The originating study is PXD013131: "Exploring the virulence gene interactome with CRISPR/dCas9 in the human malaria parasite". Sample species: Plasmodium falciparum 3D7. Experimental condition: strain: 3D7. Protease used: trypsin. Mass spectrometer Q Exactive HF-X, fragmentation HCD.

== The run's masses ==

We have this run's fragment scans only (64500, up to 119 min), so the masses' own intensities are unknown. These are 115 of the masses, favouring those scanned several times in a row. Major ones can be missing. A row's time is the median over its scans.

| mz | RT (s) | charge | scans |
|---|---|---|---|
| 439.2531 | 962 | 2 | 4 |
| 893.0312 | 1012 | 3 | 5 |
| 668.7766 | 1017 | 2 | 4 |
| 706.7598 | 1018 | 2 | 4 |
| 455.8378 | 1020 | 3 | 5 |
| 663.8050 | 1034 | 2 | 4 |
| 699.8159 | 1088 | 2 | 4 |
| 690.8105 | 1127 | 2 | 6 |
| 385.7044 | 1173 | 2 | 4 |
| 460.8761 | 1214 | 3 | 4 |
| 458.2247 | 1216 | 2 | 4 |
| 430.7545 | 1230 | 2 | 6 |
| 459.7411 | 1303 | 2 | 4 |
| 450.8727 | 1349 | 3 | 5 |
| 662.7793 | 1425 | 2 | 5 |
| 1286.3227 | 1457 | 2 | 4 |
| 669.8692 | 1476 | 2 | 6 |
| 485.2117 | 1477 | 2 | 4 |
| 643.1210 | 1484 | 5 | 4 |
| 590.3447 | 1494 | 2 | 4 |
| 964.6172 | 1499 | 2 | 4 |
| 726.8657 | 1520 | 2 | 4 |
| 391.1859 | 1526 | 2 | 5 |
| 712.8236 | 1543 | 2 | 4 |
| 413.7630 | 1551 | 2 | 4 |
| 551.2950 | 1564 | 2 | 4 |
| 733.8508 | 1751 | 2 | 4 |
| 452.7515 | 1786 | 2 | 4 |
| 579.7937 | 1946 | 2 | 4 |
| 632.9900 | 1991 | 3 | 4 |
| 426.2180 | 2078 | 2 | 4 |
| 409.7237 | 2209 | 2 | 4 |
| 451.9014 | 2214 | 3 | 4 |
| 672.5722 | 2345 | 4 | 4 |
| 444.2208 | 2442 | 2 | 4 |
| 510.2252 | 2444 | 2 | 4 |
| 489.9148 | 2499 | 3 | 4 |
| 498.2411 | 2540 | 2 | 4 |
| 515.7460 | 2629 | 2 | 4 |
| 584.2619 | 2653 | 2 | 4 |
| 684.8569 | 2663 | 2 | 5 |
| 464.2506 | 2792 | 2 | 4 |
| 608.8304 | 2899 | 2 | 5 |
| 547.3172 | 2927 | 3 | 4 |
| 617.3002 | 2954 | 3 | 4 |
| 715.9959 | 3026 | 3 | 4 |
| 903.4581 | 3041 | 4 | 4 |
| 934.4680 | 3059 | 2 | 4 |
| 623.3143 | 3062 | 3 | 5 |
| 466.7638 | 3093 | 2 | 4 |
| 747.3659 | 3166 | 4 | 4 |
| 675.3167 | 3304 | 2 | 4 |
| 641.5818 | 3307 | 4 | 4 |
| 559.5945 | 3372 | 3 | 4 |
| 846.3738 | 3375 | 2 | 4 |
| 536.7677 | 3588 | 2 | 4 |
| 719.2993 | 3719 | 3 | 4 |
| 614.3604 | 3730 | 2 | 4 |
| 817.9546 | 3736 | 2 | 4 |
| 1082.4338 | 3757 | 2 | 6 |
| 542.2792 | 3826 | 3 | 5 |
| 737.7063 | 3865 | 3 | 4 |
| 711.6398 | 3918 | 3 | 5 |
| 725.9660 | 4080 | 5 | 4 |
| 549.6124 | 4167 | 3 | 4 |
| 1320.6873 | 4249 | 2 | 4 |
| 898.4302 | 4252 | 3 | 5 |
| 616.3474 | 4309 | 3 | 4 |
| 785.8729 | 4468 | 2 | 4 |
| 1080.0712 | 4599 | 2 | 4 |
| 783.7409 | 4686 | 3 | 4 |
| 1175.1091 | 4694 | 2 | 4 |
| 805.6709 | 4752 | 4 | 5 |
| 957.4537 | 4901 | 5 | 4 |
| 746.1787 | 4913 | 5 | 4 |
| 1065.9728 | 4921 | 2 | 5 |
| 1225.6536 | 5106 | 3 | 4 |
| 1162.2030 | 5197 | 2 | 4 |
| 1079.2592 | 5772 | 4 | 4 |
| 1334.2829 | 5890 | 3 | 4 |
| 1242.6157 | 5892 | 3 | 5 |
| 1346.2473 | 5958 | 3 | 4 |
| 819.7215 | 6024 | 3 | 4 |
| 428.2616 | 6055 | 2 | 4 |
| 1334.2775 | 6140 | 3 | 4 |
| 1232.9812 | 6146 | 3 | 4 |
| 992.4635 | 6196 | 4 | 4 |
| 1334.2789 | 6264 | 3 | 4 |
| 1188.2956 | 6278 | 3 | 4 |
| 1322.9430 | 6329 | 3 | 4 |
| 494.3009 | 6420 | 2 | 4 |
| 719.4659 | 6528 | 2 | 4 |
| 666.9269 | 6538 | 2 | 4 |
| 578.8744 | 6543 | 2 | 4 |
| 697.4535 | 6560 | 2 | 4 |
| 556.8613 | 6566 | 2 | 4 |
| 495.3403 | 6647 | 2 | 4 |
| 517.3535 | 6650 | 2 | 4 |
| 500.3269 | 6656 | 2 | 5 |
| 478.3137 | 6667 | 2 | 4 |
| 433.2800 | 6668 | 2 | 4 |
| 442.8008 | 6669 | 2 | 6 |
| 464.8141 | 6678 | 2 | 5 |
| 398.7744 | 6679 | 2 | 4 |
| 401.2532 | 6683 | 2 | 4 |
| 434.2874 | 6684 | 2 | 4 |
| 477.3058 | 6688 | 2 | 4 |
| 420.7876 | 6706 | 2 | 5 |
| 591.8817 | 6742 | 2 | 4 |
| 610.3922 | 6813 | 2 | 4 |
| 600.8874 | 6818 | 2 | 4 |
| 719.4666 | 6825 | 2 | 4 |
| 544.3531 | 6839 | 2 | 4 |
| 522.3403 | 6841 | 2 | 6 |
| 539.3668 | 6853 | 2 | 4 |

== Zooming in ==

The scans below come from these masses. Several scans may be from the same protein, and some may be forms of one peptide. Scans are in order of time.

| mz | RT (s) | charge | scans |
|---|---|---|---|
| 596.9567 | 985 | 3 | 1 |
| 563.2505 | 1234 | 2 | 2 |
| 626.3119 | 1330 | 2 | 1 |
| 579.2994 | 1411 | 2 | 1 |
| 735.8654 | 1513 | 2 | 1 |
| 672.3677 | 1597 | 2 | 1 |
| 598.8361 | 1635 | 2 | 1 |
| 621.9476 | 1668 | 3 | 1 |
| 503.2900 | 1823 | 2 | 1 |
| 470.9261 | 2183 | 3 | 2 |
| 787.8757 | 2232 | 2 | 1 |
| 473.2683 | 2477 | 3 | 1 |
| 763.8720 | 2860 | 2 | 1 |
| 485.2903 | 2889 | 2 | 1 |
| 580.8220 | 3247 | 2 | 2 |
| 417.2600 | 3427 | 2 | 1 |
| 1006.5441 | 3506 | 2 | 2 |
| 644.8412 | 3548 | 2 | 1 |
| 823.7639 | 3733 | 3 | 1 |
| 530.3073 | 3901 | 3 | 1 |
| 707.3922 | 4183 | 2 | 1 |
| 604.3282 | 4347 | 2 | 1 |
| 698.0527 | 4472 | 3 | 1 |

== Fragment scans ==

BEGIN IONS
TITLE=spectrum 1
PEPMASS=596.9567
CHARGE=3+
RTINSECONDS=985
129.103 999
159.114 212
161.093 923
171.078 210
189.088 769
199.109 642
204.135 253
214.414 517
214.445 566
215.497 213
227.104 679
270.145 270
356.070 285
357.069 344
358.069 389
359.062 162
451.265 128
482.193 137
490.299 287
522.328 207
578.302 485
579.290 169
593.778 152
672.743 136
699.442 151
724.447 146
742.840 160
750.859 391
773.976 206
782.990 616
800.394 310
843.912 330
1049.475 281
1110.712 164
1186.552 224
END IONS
Annotated peaks: {"y2": 204.135, "y5": 490.299, "y11": 1186.552, "y11++": 593.778, "y14++": 750.859, "y15++": 800.394, "y16++": 843.912, "b2": 189.088, "y1-H2O": 129.103, "b2-H2O": 171.078, "b3-H2O": 270.145, "a2": 161.093}
Rank 1: TSVTNVHNSNDEGTKGK picked at isotope +1
Match confidence: 0.90
From: Polyadenylate-binding protein-interacting protein 1, putative (PF3D7_1107300, Q8IIS9)

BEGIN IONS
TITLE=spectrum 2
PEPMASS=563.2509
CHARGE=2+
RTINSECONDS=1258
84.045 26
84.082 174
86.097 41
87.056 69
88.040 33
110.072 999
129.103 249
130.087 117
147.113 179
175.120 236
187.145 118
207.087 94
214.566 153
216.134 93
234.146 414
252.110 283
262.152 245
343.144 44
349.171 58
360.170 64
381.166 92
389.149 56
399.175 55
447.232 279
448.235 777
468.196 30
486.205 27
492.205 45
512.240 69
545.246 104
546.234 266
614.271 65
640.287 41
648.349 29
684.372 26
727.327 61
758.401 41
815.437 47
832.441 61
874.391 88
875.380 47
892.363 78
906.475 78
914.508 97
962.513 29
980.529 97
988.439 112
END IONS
Annotated peaks: {"y1": 147.113, "y2": 234.146, "y3": 349.171, "y4": 512.240, "y5": 640.287, "y6": 727.327, "y7": 874.391, "y8": 988.439, "b2": 252.110, "b3": 399.175, "b4": 486.205, "b5": 614.271, "b7": 892.363, "y1-H2O": 129.103, "y1-NH3": 130.087, "y2-H2O": 216.134, "b3-H2O": 381.166, "b4-H2O": 468.196, "Q-NH3 immonium": 84.045, "K-NH3 immonium": 84.082, "N immonium": 87.056, "D immonium": 88.040, "H immonium": 110.072}
Rank 1: HNFSQYDSK
Match confidence: 0.99
From: Rhoptry neck protein 2 (PF3D7_1452000, Q8IKV6)

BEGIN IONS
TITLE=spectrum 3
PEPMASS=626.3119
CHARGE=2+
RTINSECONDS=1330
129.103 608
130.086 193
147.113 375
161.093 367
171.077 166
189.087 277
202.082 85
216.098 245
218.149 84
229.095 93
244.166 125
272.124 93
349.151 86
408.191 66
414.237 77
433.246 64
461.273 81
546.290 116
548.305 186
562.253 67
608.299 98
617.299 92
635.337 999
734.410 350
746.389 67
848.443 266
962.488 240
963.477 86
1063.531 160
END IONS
Annotated peaks: {"y1": 147.113, "y4": 461.273, "y5": 548.305, "y6": 635.337, "y7": 734.410, "y8": 848.443, "y9": 962.488, "y10": 1063.531, "b2": 189.087, "b6": 617.299, "y1-H2O": 129.103, "y1-NH3": 130.086, "b2-H2O": 171.077, "b3-H2O": 272.124, "a2": 161.093, "int(SN)": 202.082, "int(TN)": 216.098, "int(NN)": 229.095}
Rank 1: TSTNNVSSNSLK
Match confidence: 0.99
From: Polyadenylate-binding protein-interacting protein 1, putative (PF3D7_1107300, Q8IIS9)

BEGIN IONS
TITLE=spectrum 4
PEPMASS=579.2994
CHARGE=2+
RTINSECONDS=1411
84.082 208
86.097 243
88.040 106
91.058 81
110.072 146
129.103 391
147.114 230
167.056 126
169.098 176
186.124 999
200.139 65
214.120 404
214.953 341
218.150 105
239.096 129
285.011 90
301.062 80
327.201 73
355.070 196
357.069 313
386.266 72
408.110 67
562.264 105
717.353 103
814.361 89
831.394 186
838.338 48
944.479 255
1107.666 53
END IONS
Annotated peaks: {"y1": 147.114, "y6": 717.353, "y7": 831.394, "y8": 944.479, "b2": 214.120, "b3": 327.201, "y1-H2O": 129.103, "y7-NH3": 814.361, "a2": 186.124, "K-NH3 immonium": 84.082, "L/I immonium": 86.097}
Rank 1: NVINNENNVK
Match confidence: 0.85
From: Uncharacterized protein (PF3D7_1025900, A0A143ZYA5)

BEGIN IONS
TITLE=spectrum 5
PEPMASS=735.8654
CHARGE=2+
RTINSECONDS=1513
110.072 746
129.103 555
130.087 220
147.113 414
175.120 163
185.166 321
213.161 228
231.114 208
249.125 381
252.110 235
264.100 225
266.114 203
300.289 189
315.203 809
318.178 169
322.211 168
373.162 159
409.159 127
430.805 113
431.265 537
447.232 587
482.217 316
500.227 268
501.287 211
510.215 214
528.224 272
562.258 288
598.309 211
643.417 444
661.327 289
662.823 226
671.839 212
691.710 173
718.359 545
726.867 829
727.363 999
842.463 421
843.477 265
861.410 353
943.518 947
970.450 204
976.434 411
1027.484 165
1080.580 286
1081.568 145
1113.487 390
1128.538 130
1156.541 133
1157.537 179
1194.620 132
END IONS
Annotated peaks: {"y1": 147.113, "y3": 315.203, "y4": 501.287, "y7": 842.463, "y8": 943.518, "y9": 1080.580, "y10": 1194.620, "b4": 528.224, "b8": 970.450, "b9": 1156.541, "b11++": 662.823, "y1-H2O": 129.103, "y1-NH3": 130.087, "b4-H2O": 510.215, "a2": 249.125, "a4": 500.227, "a9": 1128.538, "precursor-H2O++": 726.867, "precursor-NH3++": 727.363, "int(NH)": 252.110, "H immonium": 110.072, "b9 M+1": 1157.537}
Rank 1: EFNHTQGRWPAK
Match confidence: 0.99
From: Large ribosomal subunit protein uL22 (PF3D7_1351400, Q8IDI5)

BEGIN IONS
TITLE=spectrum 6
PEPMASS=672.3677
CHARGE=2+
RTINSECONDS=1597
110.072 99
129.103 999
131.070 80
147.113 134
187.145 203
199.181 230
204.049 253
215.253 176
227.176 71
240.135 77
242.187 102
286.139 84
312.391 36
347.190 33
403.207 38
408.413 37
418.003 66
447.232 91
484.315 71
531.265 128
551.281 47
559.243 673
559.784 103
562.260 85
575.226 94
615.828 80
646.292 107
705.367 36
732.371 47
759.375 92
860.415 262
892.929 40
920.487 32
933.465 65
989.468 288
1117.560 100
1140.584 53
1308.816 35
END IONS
Annotated peaks: {"y3": 403.207, "y4": 531.265, "y5": 646.292, "y6": 759.375, "y8": 989.468, "y9": 1117.560, "y10++": 615.828, "b2": 227.176, "b4": 484.315, "a2": 199.181}
Rank 1: ILKETIDQNNR
Match confidence: 0.99
From: Polyadenylate-binding protein-interacting protein 1, putative (PF3D7_1107300, Q8IIS9)

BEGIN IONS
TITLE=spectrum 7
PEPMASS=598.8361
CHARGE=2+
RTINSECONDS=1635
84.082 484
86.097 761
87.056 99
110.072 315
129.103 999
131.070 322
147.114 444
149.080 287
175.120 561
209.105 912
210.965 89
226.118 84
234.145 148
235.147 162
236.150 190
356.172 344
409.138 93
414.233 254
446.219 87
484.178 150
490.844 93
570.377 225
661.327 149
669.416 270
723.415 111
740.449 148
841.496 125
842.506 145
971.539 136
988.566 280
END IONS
Annotated peaks: {"y1": 175.120, "y6": 669.416, "y7": 740.449, "y8": 841.496, "y9": 988.566, "b2": 209.105, "b3": 356.172, "y7-NH3": 723.415, "y9-NH3": 971.539, "int(PAG)": 226.118, "L/I immonium": 86.097, "H immonium": 110.072}
Rank 1: AHFTAPAGLRR
Match confidence: 0.99
From: 60S ribosomal protein L26, putative (PF3D7_0312800, O77364)

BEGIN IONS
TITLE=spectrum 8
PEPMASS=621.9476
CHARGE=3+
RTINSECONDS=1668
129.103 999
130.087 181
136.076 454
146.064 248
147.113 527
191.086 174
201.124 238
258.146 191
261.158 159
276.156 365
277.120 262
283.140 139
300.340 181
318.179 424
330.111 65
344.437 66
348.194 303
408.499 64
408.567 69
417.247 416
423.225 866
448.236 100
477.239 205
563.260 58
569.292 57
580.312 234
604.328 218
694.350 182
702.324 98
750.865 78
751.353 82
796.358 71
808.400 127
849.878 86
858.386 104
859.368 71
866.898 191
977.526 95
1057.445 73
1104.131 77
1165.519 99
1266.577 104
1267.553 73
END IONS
Annotated peaks: {"y1": 147.113, "y2": 261.158, "y3": 318.179, "y4": 417.247, "y5": 580.312, "y6": 694.350, "y7": 808.400, "y10": 1165.519, "y11": 1266.577, "y12++": 702.324, "y15++": 866.898, "b15++": 859.368, "y1-H2O": 129.103, "y1-NH3": 130.087, "y15-NH3++": 858.386, "b3-H2O": 330.111, "a2": 191.086, "Y immonium": 136.076}
Rank 1: MSEIHTNNENNYVGNK
Match confidence: 0.99
From: Polyadenylate-binding protein-interacting protein 1, putative (PF3D7_1107300, Q8IIS9)

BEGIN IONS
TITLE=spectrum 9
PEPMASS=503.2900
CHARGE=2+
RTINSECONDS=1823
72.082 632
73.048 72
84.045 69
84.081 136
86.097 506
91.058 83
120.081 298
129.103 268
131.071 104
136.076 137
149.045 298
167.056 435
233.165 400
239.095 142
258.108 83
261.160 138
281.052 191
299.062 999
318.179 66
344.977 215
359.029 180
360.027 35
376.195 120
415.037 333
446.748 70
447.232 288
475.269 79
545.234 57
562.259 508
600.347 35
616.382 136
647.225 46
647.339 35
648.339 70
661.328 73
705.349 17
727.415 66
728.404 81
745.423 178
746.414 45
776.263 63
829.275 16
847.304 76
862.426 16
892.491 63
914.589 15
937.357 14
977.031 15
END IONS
Annotated peaks: {"y3": 318.179, "y6": 616.382, "y8": 892.491, "y8++": 446.748, "b2": 261.160, "b4": 447.232, "b7": 745.423, "y1-H2O": 129.103, "b7-H2O": 727.415, "b7-NH3": 728.404, "a2": 233.165, "E-H2O immonium": 84.045, "K-NH3 immonium": 84.081, "L/I immonium": 86.097, "F immonium": 120.081}
Rank 1: LFEGLKGNK
Match confidence: 0.85
Close rivals: IFENIKNK 0.10
Another sequence also explains some of the peaks.
From: Nascent polypeptide-associated complex subunit beta (PF3D7_1426100, Q8ILK2)

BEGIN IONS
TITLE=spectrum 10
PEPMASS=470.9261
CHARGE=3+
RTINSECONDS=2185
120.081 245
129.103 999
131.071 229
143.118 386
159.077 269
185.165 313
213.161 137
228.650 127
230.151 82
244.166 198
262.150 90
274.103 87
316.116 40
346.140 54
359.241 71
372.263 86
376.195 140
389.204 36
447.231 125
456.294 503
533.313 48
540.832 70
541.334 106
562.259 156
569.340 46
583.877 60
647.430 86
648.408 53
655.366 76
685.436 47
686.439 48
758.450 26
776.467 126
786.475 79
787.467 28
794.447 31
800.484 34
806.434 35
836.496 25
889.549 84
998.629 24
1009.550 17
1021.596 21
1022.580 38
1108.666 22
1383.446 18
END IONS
Annotated peaks: {"y2": 244.166, "y3": 372.263, "y5": 647.430, "y6": 776.467, "y7": 889.549, "y9++": 569.340, "y11++": 655.366, "b2": 159.077, "b3": 274.103, "y1-H2O": 129.103, "y6-H2O": 758.450, "int(EFKK)": 533.313, "F immonium": 120.081}
Rank 1: TGDTFLEFKKPK
Match confidence: 0.99
From: Nascent polypeptide-associated complex subunit beta (PF3D7_1426100, Q8ILK2)

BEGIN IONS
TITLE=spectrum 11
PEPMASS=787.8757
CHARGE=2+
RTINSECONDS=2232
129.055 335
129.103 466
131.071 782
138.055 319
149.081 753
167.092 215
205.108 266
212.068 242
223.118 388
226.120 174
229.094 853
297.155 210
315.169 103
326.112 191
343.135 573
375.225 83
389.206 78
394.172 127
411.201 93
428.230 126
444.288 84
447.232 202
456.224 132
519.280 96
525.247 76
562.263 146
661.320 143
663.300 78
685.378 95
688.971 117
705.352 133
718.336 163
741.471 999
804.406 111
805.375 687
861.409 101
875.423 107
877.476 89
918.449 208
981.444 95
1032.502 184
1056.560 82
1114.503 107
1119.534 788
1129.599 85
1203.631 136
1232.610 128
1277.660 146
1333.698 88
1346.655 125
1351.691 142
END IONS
Annotated peaks: {"y3": 375.225, "y6": 718.336, "y7": 805.375, "y8": 918.449, "y9": 1032.502, "y10": 1119.534, "y11": 1232.610, "y12": 1346.655, "b2": 229.094, "b3": 343.135, "b4": 456.224, "y1-H2O": 129.103, "b2-NH3": 212.068, "b3-NH3": 326.112, "b5-H2O": 525.247, "a4": 428.230, "int(NIS-H2O)": 297.155, "int(NIS)": 315.169}
Rank 1: NNNISNISNNDLDK
Match confidence: 0.99
From: Polyadenylate-binding protein-interacting protein 1, putative (PF3D7_1107300, Q8IIS9)

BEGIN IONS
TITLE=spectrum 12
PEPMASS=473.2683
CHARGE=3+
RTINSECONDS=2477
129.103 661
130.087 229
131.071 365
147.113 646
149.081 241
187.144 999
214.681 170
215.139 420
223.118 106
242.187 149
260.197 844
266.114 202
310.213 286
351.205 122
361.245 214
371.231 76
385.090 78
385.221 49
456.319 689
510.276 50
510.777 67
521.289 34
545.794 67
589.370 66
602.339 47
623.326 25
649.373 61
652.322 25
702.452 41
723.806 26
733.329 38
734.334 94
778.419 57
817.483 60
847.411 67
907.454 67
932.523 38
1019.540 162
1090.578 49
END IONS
Annotated peaks: {"y1": 147.113, "y5": 589.370, "y6": 702.452, "y7": 817.483, "y8": 932.523, "y9": 1019.540, "y9++": 510.276, "y10": 1090.578, "y10++": 545.794, "y11++": 602.339, "b2": 215.139, "y1-H2O": 129.103, "y1-NH3": 130.087, "b3-H2O": 310.213, "a2": 187.144, "int(IK)": 242.187}
Rank 1: TILASDDINSIKK
Match confidence: 0.99
From: Uncharacterized protein (PF3D7_1025900, A0A143ZYA5)

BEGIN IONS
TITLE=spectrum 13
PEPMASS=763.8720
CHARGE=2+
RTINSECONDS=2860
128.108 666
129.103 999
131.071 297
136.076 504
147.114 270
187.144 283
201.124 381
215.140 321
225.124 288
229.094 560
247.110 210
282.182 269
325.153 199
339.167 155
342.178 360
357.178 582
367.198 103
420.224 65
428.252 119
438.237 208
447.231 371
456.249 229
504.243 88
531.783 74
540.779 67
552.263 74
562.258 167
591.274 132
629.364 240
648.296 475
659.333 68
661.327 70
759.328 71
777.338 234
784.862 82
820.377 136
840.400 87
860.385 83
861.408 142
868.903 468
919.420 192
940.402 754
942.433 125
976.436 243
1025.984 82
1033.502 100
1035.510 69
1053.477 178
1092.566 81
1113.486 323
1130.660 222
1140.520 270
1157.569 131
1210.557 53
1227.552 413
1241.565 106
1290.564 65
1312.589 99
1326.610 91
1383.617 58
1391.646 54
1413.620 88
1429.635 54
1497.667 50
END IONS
Annotated peaks: {"y1": 147.114, "y4": 504.243, "y5": 591.274, "y6": 648.296, "y7": 777.338, "y8": 940.402, "y9": 1053.477, "y10": 1140.520, "y11": 1227.552, "y12": 1326.610, "b2": 201.124, "y1-H2O": 129.103, "y7-H2O": 759.328, "b3-H2O": 282.182, "b5-H2O": 456.249, "Y immonium": 136.076}
Rank 1: LSVSSIYEGSNNEK
Match confidence: 0.99
From: Polyadenylate-binding protein-interacting protein 1, putative (PF3D7_1107300, Q8IIS9)

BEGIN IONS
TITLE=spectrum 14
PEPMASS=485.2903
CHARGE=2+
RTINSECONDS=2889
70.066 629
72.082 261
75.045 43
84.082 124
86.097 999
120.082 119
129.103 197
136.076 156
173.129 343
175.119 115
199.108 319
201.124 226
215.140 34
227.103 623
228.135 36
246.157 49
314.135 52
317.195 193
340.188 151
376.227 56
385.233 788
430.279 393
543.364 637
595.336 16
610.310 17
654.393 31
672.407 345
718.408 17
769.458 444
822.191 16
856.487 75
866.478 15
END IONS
Annotated peaks: {"y1": 175.119, "y2": 246.157, "y3": 317.195, "y4": 430.279, "y5": 543.364, "y6": 672.407, "y7": 769.458, "y7++": 385.233, "y8": 856.487, "b2": 201.124, "y6-H2O": 654.393, "y7-H2O++": 376.227, "a2": 173.129, "int(PE-CO)": 199.108, "int(PE)": 227.103, "int(SPE)": 314.135, "int(PEI)": 340.188, "P immonium": 70.066, "L/I immonium": 86.097}
Rank 1: ISPEILAAR
Match confidence: 0.99
From: Nascent polypeptide-associated complex subunit beta (PF3D7_1426100, Q8ILK2)

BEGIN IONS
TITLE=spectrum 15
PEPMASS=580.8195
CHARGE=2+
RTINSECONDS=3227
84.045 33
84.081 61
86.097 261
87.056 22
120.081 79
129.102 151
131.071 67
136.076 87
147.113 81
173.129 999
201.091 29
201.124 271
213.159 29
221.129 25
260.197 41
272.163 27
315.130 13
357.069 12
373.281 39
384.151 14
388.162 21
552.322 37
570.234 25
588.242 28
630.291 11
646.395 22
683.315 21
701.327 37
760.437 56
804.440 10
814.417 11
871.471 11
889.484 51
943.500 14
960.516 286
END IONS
Annotated peaks: {"y1": 147.113, "y2": 260.197, "y3": 373.281, "y5": 646.395, "y6": 760.437, "y7": 889.484, "y8": 960.516, "b2": 201.124, "b3": 272.163, "y1-H2O": 129.102, "y7-H2O": 871.471, "a2": 173.129, "int(AEN)": 315.130, "int(NSW)": 388.162, "E-H2O immonium": 84.045, "K-NH3 immonium": 84.081, "L/I immonium": 86.097, "N immonium": 87.056}
Rank 1: TVAENSWILK
Match confidence: 0.99
From: Polyadenylate-binding protein-interacting protein 1, putative (PF3D7_1107300, Q8IIS9)

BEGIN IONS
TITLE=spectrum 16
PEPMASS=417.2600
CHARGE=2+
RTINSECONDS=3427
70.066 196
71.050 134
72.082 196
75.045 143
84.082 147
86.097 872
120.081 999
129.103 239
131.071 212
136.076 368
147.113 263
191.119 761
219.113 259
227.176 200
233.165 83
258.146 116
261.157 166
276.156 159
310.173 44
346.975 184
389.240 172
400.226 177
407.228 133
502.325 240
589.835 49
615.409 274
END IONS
Annotated peaks: {"y1": 147.113, "y2": 276.156, "y3": 389.240, "y4": 502.325, "y5": 615.409, "b2": 219.113, "y1-H2O": 129.103, "y2-H2O": 258.146, "a2": 191.119, "int(IL)": 227.176, "K-NH3 immonium": 84.082, "L/I immonium": 86.097, "F immonium": 120.081}
Rank 1: AFILLEK
Match confidence: 0.99
From: Rhoptry neck protein 2 (PF3D7_1452000, Q8IKV6)

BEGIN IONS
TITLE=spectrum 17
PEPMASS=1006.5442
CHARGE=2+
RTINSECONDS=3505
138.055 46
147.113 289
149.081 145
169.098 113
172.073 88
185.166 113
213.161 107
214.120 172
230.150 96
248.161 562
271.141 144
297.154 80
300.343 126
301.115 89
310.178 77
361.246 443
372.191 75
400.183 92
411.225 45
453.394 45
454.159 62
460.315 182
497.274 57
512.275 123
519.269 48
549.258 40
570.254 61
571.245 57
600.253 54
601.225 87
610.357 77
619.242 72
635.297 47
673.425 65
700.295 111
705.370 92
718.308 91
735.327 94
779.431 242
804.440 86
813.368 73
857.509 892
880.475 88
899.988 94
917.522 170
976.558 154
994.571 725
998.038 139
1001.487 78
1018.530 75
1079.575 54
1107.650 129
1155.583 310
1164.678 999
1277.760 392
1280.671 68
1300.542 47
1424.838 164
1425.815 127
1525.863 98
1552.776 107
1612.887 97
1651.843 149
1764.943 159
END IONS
Annotated peaks: {"y1": 147.113, "y2": 248.161, "y3": 361.246, "y4": 460.315, "y6": 673.425, "y8": 857.509, "y9": 994.571, "y10": 1107.650, "y11": 1164.678, "y12": 1277.760, "y13": 1424.838, "y14": 1525.863, "y15": 1612.887, "y17++": 899.988, "b2": 214.120, "b3": 271.141, "b4": 400.183, "b7": 735.327, "b10": 1018.530, "b11": 1155.583, "b15": 1552.776, "b16": 1651.843, "b17": 1764.943, "y2-H2O": 230.150, "y9-H2O": 976.558, "b6-H2O": 570.254, "b6-NH3": 571.245, "b7-NH3": 718.308, "b10-NH3": 1001.487, "a4": 372.191, "precursor-NH3++": 998.038, "int(NG)": 172.073, "int(VL-CO)": 185.166, "int(VL)": 213.161, "int(NGE)": 301.115, "int(PSNVV)": 497.274, "int(PSNVVL)": 610.357}
Rank 1: VNGESTFIGIHPSNVVLTK
Match confidence: 0.99
From: 60S ribosomal protein L26, putative (PF3D7_0312800, O77364)

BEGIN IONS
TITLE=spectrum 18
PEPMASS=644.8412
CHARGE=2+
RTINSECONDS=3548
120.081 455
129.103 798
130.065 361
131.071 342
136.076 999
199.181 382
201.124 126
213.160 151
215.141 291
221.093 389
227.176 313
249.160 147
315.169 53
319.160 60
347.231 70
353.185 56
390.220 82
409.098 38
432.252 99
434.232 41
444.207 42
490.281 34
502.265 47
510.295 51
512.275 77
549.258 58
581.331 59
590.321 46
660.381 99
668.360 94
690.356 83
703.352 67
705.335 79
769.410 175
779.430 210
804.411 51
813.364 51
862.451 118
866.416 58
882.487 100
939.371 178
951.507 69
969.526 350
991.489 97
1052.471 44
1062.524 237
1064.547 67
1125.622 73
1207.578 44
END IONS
Annotated peaks: {"y3": 347.231, "y4": 510.295, "y5": 581.331, "y6": 668.360, "y7": 769.410, "y8": 882.487, "y9": 969.526, "y11": 1125.622, "b2": 221.093, "y1-H2O": 129.103, "y9-H2O": 951.507, "b5-H2O": 502.265, "b7-H2O": 690.356, "Y immonium": 136.076}
Rank 1: YGVSLTSAYSLK
Match confidence: 0.99
From: Rhoptry neck protein 2 (PF3D7_1452000, Q8IKV6)
Probable second peptide in the scan: ILAESDGIMIAR, charge 2, m/z 644.85; its peaks: b2 227.176, y4 490.281, y8 862.451, y9 991.489, y10 1062.524

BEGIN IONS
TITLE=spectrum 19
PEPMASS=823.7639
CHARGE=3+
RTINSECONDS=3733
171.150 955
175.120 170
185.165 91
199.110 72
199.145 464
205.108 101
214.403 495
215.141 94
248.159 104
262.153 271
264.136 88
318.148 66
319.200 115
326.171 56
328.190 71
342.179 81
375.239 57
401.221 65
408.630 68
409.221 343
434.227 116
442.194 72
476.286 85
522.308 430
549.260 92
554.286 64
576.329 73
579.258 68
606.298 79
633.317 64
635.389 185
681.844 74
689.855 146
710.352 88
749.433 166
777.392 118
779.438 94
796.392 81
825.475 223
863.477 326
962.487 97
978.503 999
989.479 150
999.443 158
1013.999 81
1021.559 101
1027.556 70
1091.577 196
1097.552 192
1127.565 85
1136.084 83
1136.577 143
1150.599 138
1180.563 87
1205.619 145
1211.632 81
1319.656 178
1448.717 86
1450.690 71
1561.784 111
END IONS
Annotated peaks: {"y1": 175.120, "y2": 262.153, "y3": 409.221, "y4": 522.308, "y5": 635.389, "y6": 749.433, "y7": 863.477, "y8": 978.503, "y9": 1091.577, "y10": 1205.619, "y11": 1319.656, "y12": 1448.717, "y13": 1561.784, "y19++": 1136.084, "b2": 199.145, "b3": 328.190, "b9": 1021.559, "b10": 1150.599, "b12++": 689.855, "y19-NH3++": 1127.565, "b7-H2O": 777.392, "a2": 171.150, "int(NNI)": 342.179, "y19++ M+1": 1136.577}
Rank 1: VVEDSKHLLENNIDNNIIFSR
Match confidence: 0.99
From: Rhoptry neck protein 2 (PF3D7_1452000, Q8IKV6)

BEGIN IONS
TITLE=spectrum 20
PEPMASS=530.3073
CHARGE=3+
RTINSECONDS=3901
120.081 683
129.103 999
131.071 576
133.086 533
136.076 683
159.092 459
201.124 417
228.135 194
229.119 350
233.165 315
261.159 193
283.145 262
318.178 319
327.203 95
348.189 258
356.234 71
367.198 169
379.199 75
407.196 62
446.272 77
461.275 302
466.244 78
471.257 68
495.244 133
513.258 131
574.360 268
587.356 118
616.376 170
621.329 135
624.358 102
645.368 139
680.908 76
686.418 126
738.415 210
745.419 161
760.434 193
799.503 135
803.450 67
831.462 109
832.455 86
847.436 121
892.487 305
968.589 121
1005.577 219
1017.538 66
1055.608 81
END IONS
Against scan 9, the neutral mass is about 583.33 Da heavier. The peaks in common include that scan's y3, y6 and y8. Moved by the same mass, divided by the ion's charge: scan 9's y8++ to 738.415 (y13++ here).
Annotated peaks: {"y2": 261.159, "y3": 318.178, "y4": 446.272, "y6": 616.376, "y7": 745.419, "y8": 892.487, "y9": 1005.577, "y11++": 624.358, "y12++": 680.908, "y13++": 738.415, "b2": 229.119, "y1-H2O": 129.103, "a2": 201.124, "int(DINK)": 471.257, "F immonium": 120.081}
Rank 1: IDINKLFEGLKGNK
Match confidence: 0.99
From: Nascent polypeptide-associated complex subunit beta (PF3D7_1426100, Q8ILK2)

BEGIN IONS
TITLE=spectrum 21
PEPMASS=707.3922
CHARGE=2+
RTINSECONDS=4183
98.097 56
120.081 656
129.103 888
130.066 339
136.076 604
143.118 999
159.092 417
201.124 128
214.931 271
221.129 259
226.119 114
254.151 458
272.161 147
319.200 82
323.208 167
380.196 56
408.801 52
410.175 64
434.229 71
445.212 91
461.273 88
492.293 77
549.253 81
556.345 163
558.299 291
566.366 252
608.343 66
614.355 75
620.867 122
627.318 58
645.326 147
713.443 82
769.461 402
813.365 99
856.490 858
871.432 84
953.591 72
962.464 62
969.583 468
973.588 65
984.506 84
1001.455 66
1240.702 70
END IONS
Annotated peaks: {"y7": 769.461, "y8": 856.490, "y9": 969.583, "b3": 445.212, "b4": 558.299, "b5": 645.326, "b7": 871.432, "b8": 984.506, "b5-H2O": 627.318}
Rank 1: MEK[Propionyl]ISPEILAAR
Match confidence: 0.30
From: Nascent polypeptide-associated complex subunit beta (PF3D7_1426100, Q8ILK2), if the peptide is right

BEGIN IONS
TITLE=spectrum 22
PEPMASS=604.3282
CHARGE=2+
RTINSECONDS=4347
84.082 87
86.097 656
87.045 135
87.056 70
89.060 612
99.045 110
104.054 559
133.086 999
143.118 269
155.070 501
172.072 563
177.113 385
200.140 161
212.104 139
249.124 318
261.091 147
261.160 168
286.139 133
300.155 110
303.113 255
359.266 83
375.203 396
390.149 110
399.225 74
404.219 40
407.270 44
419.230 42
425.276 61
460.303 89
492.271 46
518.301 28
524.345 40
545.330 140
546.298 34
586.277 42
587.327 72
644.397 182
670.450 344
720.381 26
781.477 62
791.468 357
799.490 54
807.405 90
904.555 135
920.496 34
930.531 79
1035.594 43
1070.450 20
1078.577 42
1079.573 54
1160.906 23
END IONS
Annotated peaks: {"y3": 359.266, "y5": 545.330, "y6": 644.397, "y7": 791.468, "y8": 904.555, "y9": 1035.594, "y9++": 518.301, "b2": 172.072, "b3": 303.113, "int(VGE)": 286.139, "int(GEL)": 300.155, "int(VGEL)": 399.225, "K-NH3 immonium": 84.082, "L/I immonium": 86.097, "N immonium": 87.056, "M immonium": 104.054}
Rank 1: GNMLFVGELVK picked at isotope +1
Match confidence: 0.90
From: Polyadenylate-binding protein-interacting protein 1, putative (PF3D7_1107300, Q8IIS9)

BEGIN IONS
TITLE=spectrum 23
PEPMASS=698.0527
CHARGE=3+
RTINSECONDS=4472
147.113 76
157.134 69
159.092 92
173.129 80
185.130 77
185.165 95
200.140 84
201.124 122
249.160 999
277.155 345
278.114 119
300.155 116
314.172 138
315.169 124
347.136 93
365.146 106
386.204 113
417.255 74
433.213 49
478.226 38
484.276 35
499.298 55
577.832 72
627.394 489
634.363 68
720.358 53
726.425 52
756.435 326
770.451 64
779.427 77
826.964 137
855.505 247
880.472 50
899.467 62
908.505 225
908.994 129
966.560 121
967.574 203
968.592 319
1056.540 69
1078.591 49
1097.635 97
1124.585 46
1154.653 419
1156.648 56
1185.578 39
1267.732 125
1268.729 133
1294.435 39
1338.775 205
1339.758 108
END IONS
Annotated peaks: {"y1": 147.113, "y3": 417.255, "y5": 627.394, "y6": 756.435, "y7": 855.505, "y8": 968.592, "y9": 1097.635, "y10": 1154.653, "y10++": 577.832, "y11": 1267.732, "y11++": 634.363, "y12": 1338.775, "y13++": 726.425, "y15++": 826.964, "y16++": 908.505, "b2": 277.155, "b10": 1124.585, "a2": 249.160, "int(LA-CO)": 157.134, "int(SL-CO)": 173.129, "int(LA)": 185.130, "int(SL)": 201.124, "int(YN)": 278.114, "int(LGE)": 300.155, "int(YNS-H2O)": 347.136, "int(YNS)": 365.146, "int(NSLA)": 386.204, "int(YNSL)": 478.226, "y11 M+1": 1268.729}
Rank 1: LYYNSLALGELVEPIRNK
Match confidence: 0.99
From: Rhoptry neck protein 2 (PF3D7_1452000, Q8IKV6)

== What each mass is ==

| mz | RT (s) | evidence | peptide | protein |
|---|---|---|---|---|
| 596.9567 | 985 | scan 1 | TSVTNVHNSNDEGTKGK picked at isotope +1 | Polyadenylate-binding protein-interacting protein 1, putative (Q8IIS9) |
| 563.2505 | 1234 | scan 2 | HNFSQYDSK | Rhoptry neck protein 2 (Q8IKV6) |
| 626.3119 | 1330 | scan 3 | TSTNNVSSNSLK | Polyadenylate-binding protein-interacting protein 1, putative (Q8IIS9) |
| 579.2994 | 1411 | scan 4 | NVINNENNVK | Uncharacterized protein (A0A143ZYA5) |
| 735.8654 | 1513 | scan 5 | EFNHTQGRWPAK | Large ribosomal subunit protein uL22 (Q8IDI5) |
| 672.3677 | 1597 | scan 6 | ILKETIDQNNR | Polyadenylate-binding protein-interacting protein 1, putative (Q8IIS9) |
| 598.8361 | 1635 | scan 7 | AHFTAPAGLRR | 60S ribosomal protein L26, putative (O77364) |
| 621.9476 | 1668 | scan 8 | MSEIHTNNENNYVGNK | Polyadenylate-binding protein-interacting protein 1, putative (Q8IIS9) |
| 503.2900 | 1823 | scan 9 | LFEGLKGNK | Nascent polypeptide-associated complex subunit beta (Q8ILK2) |
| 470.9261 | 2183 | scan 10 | TGDTFLEFKKPK | Nascent polypeptide-associated complex subunit beta (Q8ILK2) |
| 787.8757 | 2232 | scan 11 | NNNISNISNNDLDK | Polyadenylate-binding protein-interacting protein 1, putative (Q8IIS9) |
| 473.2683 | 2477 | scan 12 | TILASDDINSIKK | Uncharacterized protein (A0A143ZYA5) |
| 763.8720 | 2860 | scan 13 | LSVSSIYEGSNNEK | Polyadenylate-binding protein-interacting protein 1, putative (Q8IIS9) |
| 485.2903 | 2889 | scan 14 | ISPEILAAR | Nascent polypeptide-associated complex subunit beta (Q8ILK2) |
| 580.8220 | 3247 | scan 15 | TVAENSWILK | Polyadenylate-binding protein-interacting protein 1, putative (Q8IIS9) |
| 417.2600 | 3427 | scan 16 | AFILLEK | Rhoptry neck protein 2 (Q8IKV6) |
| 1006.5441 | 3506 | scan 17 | VNGESTFIGIHPSNVVLTK | 60S ribosomal protein L26, putative (O77364) |
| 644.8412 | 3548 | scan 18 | YGVSLTSAYSLK | Rhoptry neck protein 2 (Q8IKV6) |
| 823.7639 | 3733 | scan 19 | VVEDSKHLLENNIDNNIIFSR | Rhoptry neck protein 2 (Q8IKV6) |
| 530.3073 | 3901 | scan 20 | IDINKLFEGLKGNK | Nascent polypeptide-associated complex subunit beta (Q8ILK2) |
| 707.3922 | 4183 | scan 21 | MEK[Propionyl]ISPEILAAR (only a guess) | Nascent polypeptide-associated complex subunit beta (Q8ILK2), if the peptide is right |
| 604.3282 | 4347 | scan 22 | GNMLFVGELVK picked at isotope +1 | Polyadenylate-binding protein-interacting protein 1, putative (Q8IIS9) |
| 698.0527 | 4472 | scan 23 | LYYNSLALGELVEPIRNK | Rhoptry neck protein 2 (Q8IKV6) |

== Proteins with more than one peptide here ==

- Scans 1, 3, 6, 8, 11, 13, 15 and 22: 8 peptides of Polyadenylate-binding protein-interacting protein 1, putative (PF3D7_1107300, Q8IIS9). These scans cover residues 1360-1375, 1426-1439, 1651-1667, 1728-1739, 2667-2676, 2810-2820, 2938-2948 and 3138-3151 of its 3334 residues.
- Scans 2, 16, 18, 19 and 23: 5 peptides of Rhoptry neck protein 2 (PF3D7_1452000, Q8IKV6). These scans cover residues 1077-1094, 1586-1594, 1721-1741, 1788-1794 and 1947-1958 of its 2189 residues.
- Scans 4 and 12: 2 peptides of Uncharacterized protein (PF3D7_1025900, A0A143ZYA5). These scans cover residues 504-513 and 799-811 of its 1331 residues.
- Scans 7 and 17: 2 peptides of 60S ribosomal protein L26, putative (PF3D7_0312800, O77364). These scans cover residues 17-27 and 89-107 of its 126 residues.
- Scans 9, 10, 14 and 20: 4 peptides of Nascent polypeptide-associated complex subunit beta (PF3D7_1426100, Q8ILK2). These scans cover residues 4-12, 73-84 and 105-118 of its 171 residues. Scan 21 may belong here too.